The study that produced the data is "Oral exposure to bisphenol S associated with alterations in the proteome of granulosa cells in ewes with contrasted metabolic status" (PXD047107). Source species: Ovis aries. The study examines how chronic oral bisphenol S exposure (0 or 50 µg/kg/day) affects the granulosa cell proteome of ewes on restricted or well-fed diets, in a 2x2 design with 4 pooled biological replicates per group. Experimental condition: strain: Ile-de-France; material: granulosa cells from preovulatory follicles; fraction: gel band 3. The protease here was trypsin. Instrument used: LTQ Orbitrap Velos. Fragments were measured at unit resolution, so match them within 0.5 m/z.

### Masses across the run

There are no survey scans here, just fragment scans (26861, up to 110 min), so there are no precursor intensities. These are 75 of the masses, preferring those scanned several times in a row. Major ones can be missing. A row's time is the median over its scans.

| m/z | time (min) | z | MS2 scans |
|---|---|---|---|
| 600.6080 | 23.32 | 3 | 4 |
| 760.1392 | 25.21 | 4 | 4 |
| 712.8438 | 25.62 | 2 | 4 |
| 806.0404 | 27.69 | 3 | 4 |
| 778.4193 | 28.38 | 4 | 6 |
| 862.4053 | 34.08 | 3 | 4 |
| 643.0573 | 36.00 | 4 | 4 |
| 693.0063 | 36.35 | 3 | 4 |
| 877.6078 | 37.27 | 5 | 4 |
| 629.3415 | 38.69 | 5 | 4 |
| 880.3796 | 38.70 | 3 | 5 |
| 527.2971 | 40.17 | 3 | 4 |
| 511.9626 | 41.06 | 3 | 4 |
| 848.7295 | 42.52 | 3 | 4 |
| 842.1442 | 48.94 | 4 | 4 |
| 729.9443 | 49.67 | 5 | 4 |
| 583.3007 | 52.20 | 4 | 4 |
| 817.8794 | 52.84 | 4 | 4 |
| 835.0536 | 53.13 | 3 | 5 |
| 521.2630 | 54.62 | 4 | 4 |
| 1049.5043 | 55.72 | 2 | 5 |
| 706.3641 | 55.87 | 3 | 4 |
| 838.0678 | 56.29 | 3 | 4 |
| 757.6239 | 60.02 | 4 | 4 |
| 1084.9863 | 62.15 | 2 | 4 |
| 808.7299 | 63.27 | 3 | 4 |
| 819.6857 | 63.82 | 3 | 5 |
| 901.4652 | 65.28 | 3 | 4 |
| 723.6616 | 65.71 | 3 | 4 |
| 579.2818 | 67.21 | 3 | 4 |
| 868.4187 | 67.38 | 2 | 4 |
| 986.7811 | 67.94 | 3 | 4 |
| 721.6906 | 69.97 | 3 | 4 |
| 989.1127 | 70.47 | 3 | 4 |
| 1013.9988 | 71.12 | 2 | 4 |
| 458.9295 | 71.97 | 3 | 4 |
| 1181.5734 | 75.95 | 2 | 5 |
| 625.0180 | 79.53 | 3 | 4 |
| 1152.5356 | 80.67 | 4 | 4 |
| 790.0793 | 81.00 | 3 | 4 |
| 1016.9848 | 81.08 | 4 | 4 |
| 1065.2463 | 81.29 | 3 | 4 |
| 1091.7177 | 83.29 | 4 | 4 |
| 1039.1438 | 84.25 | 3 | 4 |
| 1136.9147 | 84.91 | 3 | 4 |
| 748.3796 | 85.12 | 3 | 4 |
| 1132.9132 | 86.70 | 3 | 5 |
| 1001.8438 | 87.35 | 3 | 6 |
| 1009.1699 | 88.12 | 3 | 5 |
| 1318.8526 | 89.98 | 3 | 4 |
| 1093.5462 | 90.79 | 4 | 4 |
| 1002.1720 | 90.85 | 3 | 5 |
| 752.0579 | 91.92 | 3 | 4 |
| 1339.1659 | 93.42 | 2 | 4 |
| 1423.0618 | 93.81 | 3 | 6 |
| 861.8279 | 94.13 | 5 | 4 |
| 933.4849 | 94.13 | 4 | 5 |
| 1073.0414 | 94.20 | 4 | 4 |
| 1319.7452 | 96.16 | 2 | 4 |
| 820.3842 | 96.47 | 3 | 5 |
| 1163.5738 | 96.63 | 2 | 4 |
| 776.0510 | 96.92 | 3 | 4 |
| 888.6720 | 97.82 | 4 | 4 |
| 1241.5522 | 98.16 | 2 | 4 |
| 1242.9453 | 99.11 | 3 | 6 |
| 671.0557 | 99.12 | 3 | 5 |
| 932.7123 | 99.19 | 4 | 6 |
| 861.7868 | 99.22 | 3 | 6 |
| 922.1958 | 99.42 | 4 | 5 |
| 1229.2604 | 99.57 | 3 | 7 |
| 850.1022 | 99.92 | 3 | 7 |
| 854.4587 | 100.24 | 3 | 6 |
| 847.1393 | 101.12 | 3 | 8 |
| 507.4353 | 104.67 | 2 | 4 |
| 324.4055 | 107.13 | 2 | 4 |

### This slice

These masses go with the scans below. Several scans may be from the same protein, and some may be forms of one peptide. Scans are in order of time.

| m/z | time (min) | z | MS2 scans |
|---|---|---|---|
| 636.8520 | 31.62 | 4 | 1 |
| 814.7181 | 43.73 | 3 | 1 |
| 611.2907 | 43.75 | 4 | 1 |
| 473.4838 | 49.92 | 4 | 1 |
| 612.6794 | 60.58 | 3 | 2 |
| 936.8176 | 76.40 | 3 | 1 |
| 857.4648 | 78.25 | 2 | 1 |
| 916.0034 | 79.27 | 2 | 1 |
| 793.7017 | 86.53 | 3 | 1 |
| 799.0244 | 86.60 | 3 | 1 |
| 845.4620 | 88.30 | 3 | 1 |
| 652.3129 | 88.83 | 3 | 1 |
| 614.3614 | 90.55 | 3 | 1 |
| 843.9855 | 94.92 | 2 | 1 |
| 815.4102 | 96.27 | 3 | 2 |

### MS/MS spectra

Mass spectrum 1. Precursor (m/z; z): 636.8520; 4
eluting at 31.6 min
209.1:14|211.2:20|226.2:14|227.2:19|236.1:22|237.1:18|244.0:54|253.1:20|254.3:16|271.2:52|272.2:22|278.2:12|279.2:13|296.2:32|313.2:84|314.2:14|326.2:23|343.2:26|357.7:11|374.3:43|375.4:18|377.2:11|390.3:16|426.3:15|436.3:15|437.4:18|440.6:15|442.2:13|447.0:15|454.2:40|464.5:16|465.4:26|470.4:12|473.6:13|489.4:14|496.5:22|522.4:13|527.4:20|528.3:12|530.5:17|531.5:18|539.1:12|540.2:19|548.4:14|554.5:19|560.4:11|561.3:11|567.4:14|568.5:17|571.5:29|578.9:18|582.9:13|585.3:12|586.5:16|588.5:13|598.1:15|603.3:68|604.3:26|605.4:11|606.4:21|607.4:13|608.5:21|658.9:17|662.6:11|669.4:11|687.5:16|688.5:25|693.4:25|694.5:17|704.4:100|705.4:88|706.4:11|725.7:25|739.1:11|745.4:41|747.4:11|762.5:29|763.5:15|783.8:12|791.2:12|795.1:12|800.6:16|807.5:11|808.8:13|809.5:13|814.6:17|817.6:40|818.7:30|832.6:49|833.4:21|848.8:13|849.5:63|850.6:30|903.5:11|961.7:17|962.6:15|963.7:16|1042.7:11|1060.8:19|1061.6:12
Candidate peptides: unidentified

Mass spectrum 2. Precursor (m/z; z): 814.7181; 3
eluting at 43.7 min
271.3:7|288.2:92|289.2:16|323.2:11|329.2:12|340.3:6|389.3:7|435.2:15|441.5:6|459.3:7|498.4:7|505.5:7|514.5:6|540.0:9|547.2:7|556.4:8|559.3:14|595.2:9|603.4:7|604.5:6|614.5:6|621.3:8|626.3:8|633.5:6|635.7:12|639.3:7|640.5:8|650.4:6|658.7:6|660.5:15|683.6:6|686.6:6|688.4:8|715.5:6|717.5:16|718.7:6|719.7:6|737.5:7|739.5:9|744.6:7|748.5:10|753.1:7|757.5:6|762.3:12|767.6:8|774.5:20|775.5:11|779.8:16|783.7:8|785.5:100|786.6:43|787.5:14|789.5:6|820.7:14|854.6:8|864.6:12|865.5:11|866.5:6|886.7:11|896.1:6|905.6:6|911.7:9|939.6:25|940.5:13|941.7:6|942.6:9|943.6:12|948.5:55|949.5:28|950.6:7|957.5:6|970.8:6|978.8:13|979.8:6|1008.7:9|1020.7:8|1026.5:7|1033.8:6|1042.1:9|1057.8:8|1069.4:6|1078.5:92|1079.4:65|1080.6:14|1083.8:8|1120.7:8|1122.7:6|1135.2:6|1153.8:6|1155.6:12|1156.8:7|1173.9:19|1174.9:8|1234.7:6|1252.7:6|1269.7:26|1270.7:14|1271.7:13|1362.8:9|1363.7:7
Candidate peptides:
  RGDYFYHSENPKYPEVGDLR (very strong, 99%)
From: Transmembrane protein 43 (TMEM43, A0AC11CPH3)
Fragment matches:
y2: 288.2
b3: 329.2
y5: 559.3
b5-H2O: 621.3
b10++ or y11-H2O++: 635.7
b5: 639.3
y6: 688.4
y7: 785.5
y7 iso1: 786.6
b7: 939.6
b7 iso1: 940.5
b15++: 942.6
y8: 948.5
y8 iso1: 949.5
b17++: 1020.7
b8: 1026.5
y17++: 1057.8
b18++: 1078.5
b9: 1155.6
b9 iso1: 1156.8
b10: 1269.7
b10 iso1: 1270.7

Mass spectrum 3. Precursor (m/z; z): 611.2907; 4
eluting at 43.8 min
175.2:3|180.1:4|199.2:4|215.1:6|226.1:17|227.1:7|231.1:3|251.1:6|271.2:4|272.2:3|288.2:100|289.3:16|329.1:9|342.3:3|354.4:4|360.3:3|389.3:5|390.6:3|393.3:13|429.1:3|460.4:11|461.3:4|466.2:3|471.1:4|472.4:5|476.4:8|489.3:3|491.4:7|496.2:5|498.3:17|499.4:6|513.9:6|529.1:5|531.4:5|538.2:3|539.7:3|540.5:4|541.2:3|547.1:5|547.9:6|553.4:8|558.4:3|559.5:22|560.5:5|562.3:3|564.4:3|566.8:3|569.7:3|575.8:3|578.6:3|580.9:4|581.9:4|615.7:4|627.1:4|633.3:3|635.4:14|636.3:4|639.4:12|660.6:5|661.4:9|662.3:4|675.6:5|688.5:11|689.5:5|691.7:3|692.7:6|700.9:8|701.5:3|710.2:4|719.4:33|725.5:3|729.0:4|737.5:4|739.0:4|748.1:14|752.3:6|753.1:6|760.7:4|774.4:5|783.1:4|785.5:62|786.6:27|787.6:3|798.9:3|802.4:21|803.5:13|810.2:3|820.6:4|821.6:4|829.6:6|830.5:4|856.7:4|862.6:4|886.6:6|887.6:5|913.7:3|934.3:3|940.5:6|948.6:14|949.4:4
The same neutral mass as scan 2, at another charge and at about the same time. Shared peaks include scan 2's b3, b5, y2, y5, y6, y7 and y8.
Candidate peptides:
  RGDYFYHSENPKYPEVGDLR (very strong, 99%)
From: Transmembrane protein 43 (TMEM43, A0AC11CPH3)
Fragment matches:
y1: 175.2
y2: 288.2
b3: 329.1
y7++: 393.3
y4: 460.4
y4 iso1: 461.3
y5: 559.5
y5 iso1: 560.5
b10++ or y11-H2O++: 635.4
b5: 639.4
y6: 688.5
y6 iso1: 689.5
b18+++: 719.4
b12++: 748.1
y7: 785.5
y7 iso1: 786.6
b6: 802.4
b6 iso1: 803.5
y8: 948.6
y8 iso1: 949.4

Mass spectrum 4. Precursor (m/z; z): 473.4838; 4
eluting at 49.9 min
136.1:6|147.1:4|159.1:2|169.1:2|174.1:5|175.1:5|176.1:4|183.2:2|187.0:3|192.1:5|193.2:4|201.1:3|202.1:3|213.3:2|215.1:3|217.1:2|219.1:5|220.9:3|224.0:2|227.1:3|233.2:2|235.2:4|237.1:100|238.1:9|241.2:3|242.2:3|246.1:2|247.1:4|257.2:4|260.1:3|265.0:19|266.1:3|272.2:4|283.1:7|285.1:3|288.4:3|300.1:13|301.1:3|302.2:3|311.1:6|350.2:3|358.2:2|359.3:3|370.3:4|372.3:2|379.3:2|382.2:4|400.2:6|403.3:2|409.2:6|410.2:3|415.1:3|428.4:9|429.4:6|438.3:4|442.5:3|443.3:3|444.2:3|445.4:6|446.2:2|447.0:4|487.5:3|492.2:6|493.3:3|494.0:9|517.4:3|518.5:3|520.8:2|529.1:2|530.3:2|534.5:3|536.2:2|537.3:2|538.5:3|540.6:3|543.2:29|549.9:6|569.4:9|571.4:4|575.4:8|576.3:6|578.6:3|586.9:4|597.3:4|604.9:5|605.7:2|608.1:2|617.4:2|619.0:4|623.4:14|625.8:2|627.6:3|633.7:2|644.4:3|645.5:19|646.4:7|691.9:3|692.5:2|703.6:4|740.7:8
Candidate peptides: unassigned

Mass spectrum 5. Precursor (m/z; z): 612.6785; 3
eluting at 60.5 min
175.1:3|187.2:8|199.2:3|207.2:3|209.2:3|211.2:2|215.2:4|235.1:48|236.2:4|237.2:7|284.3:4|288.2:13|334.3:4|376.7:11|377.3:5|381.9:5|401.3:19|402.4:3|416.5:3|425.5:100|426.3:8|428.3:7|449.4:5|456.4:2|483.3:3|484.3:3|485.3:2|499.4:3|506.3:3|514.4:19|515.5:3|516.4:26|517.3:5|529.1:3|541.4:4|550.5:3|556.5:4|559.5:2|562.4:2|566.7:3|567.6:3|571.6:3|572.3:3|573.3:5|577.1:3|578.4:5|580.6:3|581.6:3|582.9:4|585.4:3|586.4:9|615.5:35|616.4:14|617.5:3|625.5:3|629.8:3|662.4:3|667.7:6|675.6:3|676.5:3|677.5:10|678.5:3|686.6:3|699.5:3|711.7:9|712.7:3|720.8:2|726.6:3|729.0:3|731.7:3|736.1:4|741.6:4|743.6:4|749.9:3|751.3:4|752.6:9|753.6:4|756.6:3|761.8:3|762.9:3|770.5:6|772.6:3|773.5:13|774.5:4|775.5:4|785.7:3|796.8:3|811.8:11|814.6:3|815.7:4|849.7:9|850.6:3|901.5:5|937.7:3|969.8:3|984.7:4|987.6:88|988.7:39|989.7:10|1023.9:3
Candidate peptides:
  TLSLSKLEDPHVDIIR (very strong, 99%)
From: Transmembrane protein 43 (TMEM43, A0AC11CPH3)
Fragment matches:
y1: 175.1
a2: 187.2
b2: 215.2
b3-H2O: 284.3
y2: 288.2
y6++: 376.7
y3: 401.3
y3 iso1: 402.4
y7++: 425.5
y4: 516.4
y4 iso1: 517.3
y5: 615.5
y5 iso1: 616.4
y12++: 711.7
b7: 743.6
y6: 752.6
y6 iso1: 753.6
y14++: 811.8
y7: 849.7
y7 iso1: 850.6
b9: 987.6
b9 iso1: 988.7

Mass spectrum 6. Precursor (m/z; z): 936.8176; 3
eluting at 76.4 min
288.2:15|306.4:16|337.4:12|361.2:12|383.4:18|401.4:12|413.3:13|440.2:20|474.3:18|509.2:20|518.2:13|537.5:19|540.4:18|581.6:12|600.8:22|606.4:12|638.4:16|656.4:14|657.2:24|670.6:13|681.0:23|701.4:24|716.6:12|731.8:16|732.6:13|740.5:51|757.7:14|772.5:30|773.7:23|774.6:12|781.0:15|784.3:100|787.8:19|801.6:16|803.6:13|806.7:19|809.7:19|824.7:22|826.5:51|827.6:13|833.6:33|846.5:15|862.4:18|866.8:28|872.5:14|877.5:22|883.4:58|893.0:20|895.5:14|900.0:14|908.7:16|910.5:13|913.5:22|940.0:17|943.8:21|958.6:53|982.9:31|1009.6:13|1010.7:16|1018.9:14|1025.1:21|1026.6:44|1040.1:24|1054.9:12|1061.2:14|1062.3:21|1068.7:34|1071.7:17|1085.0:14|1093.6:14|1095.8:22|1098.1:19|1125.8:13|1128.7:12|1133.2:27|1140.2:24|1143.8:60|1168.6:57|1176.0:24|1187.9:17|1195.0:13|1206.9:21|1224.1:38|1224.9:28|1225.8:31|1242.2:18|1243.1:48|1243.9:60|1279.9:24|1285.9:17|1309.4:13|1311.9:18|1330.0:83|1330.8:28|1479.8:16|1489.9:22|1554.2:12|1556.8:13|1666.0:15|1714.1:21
Candidate peptides:
  TATSLAEGLSLVVSPSSIHSVAPENEGR (strong, 90%)
From: Transmembrane protein 43 (TMEM43, A0AC11CPH3)
Fragment matches:
y3 or b4: 361.2
b5: 474.3
y6: 701.4
y14++: 740.5
b16++: 757.7
y7: 772.5
y15++: 784.3
y16++: 833.6
y9: 958.6
b11-H2O: 1026.6
b22++: 1054.9
y10: 1095.8
b12: 1143.8
b14-H2O: 1311.9
b14: 1330.0
b14 iso1: 1330.8
y14: 1479.8
y16: 1666.0
b18: 1714.1

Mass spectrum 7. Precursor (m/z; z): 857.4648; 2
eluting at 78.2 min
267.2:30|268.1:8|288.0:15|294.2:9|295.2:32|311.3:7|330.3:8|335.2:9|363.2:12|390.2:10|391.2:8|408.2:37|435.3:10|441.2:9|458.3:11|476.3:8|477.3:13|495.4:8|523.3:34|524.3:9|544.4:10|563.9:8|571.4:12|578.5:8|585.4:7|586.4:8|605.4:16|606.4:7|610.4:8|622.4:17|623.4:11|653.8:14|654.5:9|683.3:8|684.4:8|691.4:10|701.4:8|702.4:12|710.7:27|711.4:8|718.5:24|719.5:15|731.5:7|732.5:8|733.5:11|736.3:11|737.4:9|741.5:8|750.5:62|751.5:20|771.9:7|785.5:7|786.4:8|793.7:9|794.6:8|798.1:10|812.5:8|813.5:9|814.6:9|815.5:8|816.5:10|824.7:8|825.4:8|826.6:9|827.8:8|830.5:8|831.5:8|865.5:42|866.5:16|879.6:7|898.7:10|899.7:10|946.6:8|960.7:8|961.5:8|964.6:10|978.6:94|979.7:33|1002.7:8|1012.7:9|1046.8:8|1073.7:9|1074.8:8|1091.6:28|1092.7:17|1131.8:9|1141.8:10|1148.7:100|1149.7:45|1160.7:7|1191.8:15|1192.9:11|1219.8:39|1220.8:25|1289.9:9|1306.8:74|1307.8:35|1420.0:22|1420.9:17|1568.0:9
Candidate peptides:
  FFLSAGLIDKVDNFK (very strong, 99%)
From: Transmembrane protein 43 (TMEM43, A0AC11CPH3)
Fragment matches:
a2: 267.2
y2: 294.2
b2: 295.2
b3-H2O or y3-H2O: 390.2
y3 or b3: 408.2
b4-H2O: 477.3
b4: 495.4
y4: 523.3
y4 iso1: 524.3
b6-H2O or y5-NH3: 605.4
y11++: 610.4
y5: 622.4
b6: 623.4
y12++ or b12++: 653.8
y13-H2O++: 701.4
y13++: 710.7
b7-H2O: 718.5
b7-H2O iso1: 719.5
y6-H2O: 732.5
y6-NH3: 733.5
y6: 750.5
y6 iso1: 751.5
b8-H2O: 831.5
y7: 865.5
y7 iso1: 866.5
b9-H2O: 946.6
y8-H2O: 960.7
y8-NH3: 961.5
b9: 964.6
y8: 978.6
y8 iso1: 979.7
y9: 1091.6
y10: 1148.7
y10 iso1: 1149.7
b11: 1191.8
b11 iso1: 1192.9
y11: 1219.8
y11 iso1: 1220.8
y12: 1306.8
y12 iso1: 1307.8
b14: 1568.0

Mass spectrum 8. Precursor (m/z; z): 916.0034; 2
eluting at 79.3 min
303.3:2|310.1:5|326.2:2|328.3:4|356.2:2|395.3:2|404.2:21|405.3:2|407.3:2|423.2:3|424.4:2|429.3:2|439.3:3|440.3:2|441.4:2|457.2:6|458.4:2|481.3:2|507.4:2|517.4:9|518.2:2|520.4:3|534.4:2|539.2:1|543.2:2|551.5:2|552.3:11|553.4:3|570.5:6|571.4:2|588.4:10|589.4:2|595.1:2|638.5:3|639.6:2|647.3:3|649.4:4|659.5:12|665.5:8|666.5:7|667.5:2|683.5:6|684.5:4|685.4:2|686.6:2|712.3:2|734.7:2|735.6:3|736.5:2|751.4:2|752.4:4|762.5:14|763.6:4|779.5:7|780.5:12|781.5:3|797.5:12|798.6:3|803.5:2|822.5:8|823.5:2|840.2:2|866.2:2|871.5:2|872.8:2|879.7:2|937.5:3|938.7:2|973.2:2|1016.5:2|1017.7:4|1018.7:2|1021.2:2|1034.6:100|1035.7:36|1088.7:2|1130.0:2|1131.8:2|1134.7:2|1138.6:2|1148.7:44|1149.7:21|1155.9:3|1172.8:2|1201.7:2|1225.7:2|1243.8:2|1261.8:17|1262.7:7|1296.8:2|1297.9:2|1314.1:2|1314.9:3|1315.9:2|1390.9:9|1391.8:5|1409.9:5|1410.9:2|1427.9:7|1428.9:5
Candidate peptides:
  LLTIELNPDYAAITQR (very strong, 99%)
From: Catechol-O-methyltransferase (COMT, A0AC11B748)
Fragment matches:
b3: 328.3
y3: 404.2
y3 iso1: 405.3
y4: 517.4
y4 iso1: 518.2
b5-H2O: 552.3
y5: 588.4
y5 iso1: 589.4
y6: 659.5
b6-H2O: 665.5
b6: 683.5
y13++: 752.4
b7-H2O: 779.5
b7-NH3: 780.5
b7-NH3 iso1: 781.5
b7: 797.5
b7 iso1: 798.6
y7: 822.5
y7 iso1: 823.5
y8: 937.5
y8 iso1: 938.7
y9-NH3: 1017.7
y9-NH3 iso1: 1018.7
y9: 1034.6
y9 iso1: 1035.7
y10: 1148.7
y10 iso1: 1149.7
b10: 1172.8
y11: 1261.8
y11 iso1: 1262.7
b12: 1314.9
b12 iso1: 1315.9
y12: 1390.9
y12 iso1: 1391.8
b13-H2O: 1409.9
b13: 1427.9
b13 iso1: 1428.9

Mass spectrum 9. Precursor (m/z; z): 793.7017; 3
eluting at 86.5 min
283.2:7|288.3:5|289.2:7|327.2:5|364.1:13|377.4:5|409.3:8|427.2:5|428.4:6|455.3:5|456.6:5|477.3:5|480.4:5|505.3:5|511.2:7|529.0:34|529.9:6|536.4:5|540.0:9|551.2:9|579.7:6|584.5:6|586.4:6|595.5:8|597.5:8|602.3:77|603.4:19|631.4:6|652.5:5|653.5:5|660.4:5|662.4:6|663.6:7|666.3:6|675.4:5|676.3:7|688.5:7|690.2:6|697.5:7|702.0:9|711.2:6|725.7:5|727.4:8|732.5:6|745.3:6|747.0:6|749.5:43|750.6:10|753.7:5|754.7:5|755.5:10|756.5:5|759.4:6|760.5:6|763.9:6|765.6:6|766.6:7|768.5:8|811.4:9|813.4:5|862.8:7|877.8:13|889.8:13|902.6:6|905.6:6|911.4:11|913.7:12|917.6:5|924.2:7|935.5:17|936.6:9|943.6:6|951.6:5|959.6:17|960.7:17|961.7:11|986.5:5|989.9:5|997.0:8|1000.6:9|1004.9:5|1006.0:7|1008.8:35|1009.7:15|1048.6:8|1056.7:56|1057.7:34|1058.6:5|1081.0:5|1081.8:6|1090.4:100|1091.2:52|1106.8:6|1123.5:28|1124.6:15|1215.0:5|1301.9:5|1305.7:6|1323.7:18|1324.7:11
Candidate peptides:
  TVYFDFQVGEDPPLFPSENR with a sodium ion in place of a proton (+21.982 Da); the site is not settled (strong, 90%)
From: Uncharacterized protein (TMED7, A0AC11EK12)
Fragment matches:
y2: 289.2
b3: 364.1
y4: 505.3
y9++: 529.0
y10++: 597.5
y5: 602.3
y5 iso1: 603.4
b12-H2O++: 702.0
y6: 749.5
y6 iso1: 750.6
b6-H2O: 755.5
b6-H2O iso1: 756.5
y15++: 877.8
b15++: 889.8
y8: 959.6
b8: 1000.6
y17++: 1008.8
y9: 1056.7
y18++: 1090.4
b11: 1323.7
b11 iso1: 1324.7

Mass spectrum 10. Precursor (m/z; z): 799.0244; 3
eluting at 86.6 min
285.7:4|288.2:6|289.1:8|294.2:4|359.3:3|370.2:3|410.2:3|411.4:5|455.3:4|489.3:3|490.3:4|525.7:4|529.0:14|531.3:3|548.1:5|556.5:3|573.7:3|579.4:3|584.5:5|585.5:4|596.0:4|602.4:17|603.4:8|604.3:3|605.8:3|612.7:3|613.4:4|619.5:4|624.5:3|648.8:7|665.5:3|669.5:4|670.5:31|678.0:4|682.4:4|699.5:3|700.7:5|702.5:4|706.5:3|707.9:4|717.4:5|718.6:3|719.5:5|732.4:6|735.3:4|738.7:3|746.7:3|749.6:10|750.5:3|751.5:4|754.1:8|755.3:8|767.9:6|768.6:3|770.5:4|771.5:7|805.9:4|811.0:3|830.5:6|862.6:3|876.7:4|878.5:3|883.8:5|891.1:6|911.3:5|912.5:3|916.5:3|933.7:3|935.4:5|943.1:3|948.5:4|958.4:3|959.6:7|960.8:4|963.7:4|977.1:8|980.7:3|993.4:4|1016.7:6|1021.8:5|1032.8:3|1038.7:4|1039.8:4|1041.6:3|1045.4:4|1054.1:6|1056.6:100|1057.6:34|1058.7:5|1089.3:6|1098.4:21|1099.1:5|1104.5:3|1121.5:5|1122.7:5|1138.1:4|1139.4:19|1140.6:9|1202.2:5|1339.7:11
Compared with scan 9, the neutral mass is about 15.97 Da heavier. Recurring here: that scan's y2, y5, y6, y8, y9 and y9++. Shifted by that mass, divided by the ion's charge: that scan's b11 to 1339.7, y18++ to 1098.4.
Candidate peptides:
  TVYFDFQVGEDPPLFPSENR with a calcium ion in place of two protons (+37.947 Da) (unlocalised) (strong, 90%)
From: Uncharacterized protein (TMED7, A0AC11EK12)
Fragment matches:
y2: 289.1
y9++: 529.0
y5: 602.4
y5 iso1: 603.4
b11++: 670.5
y6-NH3: 732.4
y6: 749.6
y6 iso1: 750.5
y7: 862.6
y8: 959.6
y8 iso1: 960.8
y9: 1056.6
y18++: 1098.4
b11: 1339.7

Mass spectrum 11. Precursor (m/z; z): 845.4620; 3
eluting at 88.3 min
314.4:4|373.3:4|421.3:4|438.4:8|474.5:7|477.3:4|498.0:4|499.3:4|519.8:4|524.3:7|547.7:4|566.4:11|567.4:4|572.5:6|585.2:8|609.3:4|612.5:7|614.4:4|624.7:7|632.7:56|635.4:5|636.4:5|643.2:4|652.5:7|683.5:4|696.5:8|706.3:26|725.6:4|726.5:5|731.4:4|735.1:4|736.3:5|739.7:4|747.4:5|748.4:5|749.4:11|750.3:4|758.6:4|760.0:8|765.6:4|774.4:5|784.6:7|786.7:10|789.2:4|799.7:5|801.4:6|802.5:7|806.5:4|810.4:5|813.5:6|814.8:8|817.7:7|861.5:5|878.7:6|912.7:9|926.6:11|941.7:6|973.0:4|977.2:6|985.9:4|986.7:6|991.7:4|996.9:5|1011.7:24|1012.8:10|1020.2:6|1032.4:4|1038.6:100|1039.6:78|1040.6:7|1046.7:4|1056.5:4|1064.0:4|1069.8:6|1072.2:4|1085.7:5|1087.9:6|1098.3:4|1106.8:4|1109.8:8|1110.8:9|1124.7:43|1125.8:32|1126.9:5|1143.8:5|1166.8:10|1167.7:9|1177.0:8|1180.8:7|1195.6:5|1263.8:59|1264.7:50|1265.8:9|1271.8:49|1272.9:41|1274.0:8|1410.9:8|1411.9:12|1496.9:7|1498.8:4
Candidate peptides:
  KGTVLLADNVIFPGAPDFLEYVR (very strong, 99%)
From: Catechol-O-methyltransferase (COMT, A0AC11B748)
Fragment matches:
y4: 566.4
y4 iso1: 567.4
b6: 612.5
y11++: 632.7
b7: 683.5
y12++: 706.3
b15++: 749.4
b9: 912.7
y16++: 926.6
b10: 1011.7
b10 iso1: 1012.8
y8: 1038.6
y8 iso1: 1039.6
b11-H2O: 1106.8
y9: 1109.8
y20++ or b11: 1124.7
y10 or y21-NH3++: 1166.8
b22++: 1180.8
y11: 1263.8
y11 iso1: 1264.7
b12: 1271.8
b12 iso1: 1272.9
y12: 1410.9
b15: 1496.9

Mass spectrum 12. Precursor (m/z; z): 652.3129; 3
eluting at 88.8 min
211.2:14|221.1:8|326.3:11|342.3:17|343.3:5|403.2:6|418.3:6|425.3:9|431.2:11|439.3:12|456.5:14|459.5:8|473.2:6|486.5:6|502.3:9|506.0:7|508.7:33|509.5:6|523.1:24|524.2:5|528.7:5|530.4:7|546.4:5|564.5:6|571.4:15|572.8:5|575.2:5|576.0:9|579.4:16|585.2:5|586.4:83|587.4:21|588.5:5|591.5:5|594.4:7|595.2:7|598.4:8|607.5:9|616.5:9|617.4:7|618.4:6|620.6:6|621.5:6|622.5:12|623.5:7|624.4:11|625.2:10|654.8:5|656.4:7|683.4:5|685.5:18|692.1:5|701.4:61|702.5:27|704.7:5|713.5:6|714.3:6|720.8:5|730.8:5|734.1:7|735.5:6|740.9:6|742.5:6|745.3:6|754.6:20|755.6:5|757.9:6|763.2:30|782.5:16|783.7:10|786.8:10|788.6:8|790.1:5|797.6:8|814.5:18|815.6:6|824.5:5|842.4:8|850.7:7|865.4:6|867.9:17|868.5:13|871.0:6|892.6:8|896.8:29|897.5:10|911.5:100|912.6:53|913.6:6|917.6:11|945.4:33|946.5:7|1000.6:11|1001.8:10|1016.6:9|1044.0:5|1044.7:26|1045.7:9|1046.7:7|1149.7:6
Candidate peptides:
  YGPIVDVYVPLDFYTR, carrying a calcium ion in place of two protons (+37.947 Da) at an undetermined site (strong, 90%)
From: Uncharacterized protein (SRSF10, A0AC11E0E4)
Fragment matches:
b2: 221.1
b4: 431.2
y3: 439.3
y7++: 456.5
y8++: 506.0
b9++: 523.1
b5: 530.4
b10++: 571.4
y4: 586.4
b12++: 685.5
y5: 701.4
y5 iso1: 702.5
y11++: 713.5
y12++: 763.2
b7: 782.5
y6: 814.5
y6 iso1: 815.6
y14++: 867.9
y15++: 896.8
y7: 911.5
y7 iso1: 912.6
b8: 945.4
b8 iso1: 946.5

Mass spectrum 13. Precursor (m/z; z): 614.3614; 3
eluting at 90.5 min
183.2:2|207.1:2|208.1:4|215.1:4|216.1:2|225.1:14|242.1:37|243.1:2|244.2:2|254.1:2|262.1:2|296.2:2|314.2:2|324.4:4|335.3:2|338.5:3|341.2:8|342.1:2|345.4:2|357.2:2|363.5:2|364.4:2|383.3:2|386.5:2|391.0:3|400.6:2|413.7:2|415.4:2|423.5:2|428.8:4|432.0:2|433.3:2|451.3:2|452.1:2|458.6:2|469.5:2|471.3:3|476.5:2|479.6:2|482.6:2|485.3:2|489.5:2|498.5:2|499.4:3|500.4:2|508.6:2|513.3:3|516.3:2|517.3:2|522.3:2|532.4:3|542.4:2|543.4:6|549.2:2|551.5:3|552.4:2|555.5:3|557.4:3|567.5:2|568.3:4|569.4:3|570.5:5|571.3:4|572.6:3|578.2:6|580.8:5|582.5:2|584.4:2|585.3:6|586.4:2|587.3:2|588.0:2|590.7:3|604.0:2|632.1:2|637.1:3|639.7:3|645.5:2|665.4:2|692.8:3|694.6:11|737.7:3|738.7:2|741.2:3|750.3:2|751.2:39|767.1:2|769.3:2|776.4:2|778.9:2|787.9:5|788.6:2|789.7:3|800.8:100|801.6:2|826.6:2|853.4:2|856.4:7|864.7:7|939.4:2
Candidate peptides:
  IQVIDISMILAEAIRR (strong, 95%)
From: Phosphoribosyl pyrophosphate synthetase 2 (PRPS2, A0AC11CMV7)
Fragment matches:
b2-NH3: 225.1
b2: 242.1
b3: 341.2
y12++: 694.6
y13++: 751.2
y14++: 800.8

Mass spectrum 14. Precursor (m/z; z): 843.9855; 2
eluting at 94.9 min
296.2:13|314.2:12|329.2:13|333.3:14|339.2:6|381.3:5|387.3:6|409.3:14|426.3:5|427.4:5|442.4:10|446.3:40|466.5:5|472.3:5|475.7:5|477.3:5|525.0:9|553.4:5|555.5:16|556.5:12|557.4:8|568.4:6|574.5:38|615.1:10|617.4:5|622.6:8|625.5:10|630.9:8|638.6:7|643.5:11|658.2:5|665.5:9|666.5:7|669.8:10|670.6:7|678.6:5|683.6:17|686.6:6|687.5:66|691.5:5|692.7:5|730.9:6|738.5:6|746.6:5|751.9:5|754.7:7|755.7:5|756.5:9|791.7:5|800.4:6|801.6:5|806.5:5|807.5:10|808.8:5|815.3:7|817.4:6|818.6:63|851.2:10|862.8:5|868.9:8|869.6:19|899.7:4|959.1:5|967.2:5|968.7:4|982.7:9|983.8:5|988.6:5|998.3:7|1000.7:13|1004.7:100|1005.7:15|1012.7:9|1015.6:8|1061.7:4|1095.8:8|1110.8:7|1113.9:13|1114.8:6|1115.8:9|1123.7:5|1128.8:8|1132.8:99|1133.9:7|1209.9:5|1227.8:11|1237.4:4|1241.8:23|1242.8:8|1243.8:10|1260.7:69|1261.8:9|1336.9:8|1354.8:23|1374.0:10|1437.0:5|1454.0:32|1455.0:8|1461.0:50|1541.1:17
Candidate peptides:
  LISLQQWMLQLVSK (very strong, 99%)
From: ATP synthase F(0) complex subunit a (MT-ATP6, O78752)
Fragment matches:
b3: 314.2
y3: 333.3
b4: 427.4
y4: 446.3
b5: 555.5
y5: 574.5
y10++: 630.9
b6-H2O: 665.5
b6: 683.6
y6: 687.5
y7-NH3: 801.6
y7: 818.6
b7: 869.6
b8-H2O: 982.7
b8: 1000.7
y8: 1004.7
y8 iso1: 1005.7
b9-H2O: 1095.8
b9: 1113.9
y9-NH3: 1115.8
y9: 1132.8
y9 iso1: 1133.9
b10: 1241.8
y10-NH3: 1243.8
y10: 1260.7
y10 iso1: 1261.8
b11-H2O: 1336.9
b11: 1354.8
y11: 1374.0
b12-NH3: 1437.0
b12: 1454.0
b12 iso1: 1455.0
y12: 1461.0
b13: 1541.1

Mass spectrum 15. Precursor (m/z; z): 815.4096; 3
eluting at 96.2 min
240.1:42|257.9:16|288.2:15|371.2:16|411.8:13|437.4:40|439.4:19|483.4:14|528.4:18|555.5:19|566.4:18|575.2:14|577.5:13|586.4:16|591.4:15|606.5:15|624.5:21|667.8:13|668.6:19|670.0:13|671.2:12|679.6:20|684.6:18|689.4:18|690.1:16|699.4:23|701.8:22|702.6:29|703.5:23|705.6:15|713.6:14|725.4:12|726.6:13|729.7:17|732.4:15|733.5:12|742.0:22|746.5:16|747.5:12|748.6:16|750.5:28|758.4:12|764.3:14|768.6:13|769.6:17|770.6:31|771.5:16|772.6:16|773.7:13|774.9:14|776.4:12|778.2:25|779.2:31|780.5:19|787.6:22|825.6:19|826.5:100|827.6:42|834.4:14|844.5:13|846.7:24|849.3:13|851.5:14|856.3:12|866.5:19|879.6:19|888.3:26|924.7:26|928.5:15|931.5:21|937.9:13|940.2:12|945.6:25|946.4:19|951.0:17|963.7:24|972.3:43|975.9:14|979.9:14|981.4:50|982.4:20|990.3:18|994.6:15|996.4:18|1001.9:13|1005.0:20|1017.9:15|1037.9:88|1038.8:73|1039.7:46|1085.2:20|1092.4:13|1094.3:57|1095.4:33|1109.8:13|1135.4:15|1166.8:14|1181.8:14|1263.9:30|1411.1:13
Candidate peptides: not identified

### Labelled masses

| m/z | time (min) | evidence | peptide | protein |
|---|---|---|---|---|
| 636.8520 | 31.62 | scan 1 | not assigned | - |
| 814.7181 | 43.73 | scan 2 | RGDYFYHSENPKYPEVGDLR | TMEM43 |
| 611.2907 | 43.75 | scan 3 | RGDYFYHSENPKYPEVGDLR | TMEM43 |
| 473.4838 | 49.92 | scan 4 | not assigned | - |
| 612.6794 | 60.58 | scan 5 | TLSLSKLEDPHVDIIR | TMEM43 |
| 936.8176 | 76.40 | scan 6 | TATSLAEGLSLVVSPSSIHSVAPENEGR | TMEM43 |
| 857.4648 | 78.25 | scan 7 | FFLSAGLIDKVDNFK | TMEM43 |
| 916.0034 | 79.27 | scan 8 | LLTIELNPDYAAITQR | COMT |
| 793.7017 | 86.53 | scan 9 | TVYFDFQVGEDPPLFPSENR, carrying a sodium ion in place of a proton (+21.982 Da) at an undetermined site | TMED7 |
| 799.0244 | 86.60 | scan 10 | TVYFDFQVGEDPPLFPSENR with a calcium ion in place of two protons (+37.947 Da); the site is not settled | TMED7 |
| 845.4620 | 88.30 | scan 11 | KGTVLLADNVIFPGAPDFLEYVR | COMT |
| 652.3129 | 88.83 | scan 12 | YGPIVDVYVPLDFYTR, carrying a calcium ion in place of two protons (+37.947 Da) at an undetermined site | SRSF10 |
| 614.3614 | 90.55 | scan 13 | IQVIDISMILAEAIRR | PRPS2 |
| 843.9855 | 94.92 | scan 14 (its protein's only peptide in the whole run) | LISLQQWMLQLVSK | MT-ATP6 (rests on one peptide) |
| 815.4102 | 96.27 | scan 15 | not assigned | - |

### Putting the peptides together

- Scans 2, 3, 5, 6 and 7: 4 peptides of Transmembrane protein 43 (TMEM43, A0AC11CPH3). These scans cover residues 60-87 and 190-240 of its 460 residues.
- Scans 8 and 11: 2 peptides of Catechol-O-methyltransferase (COMT, A0AC11B748). These scans cover residues 158-173 and 234-256 of its 293 residues.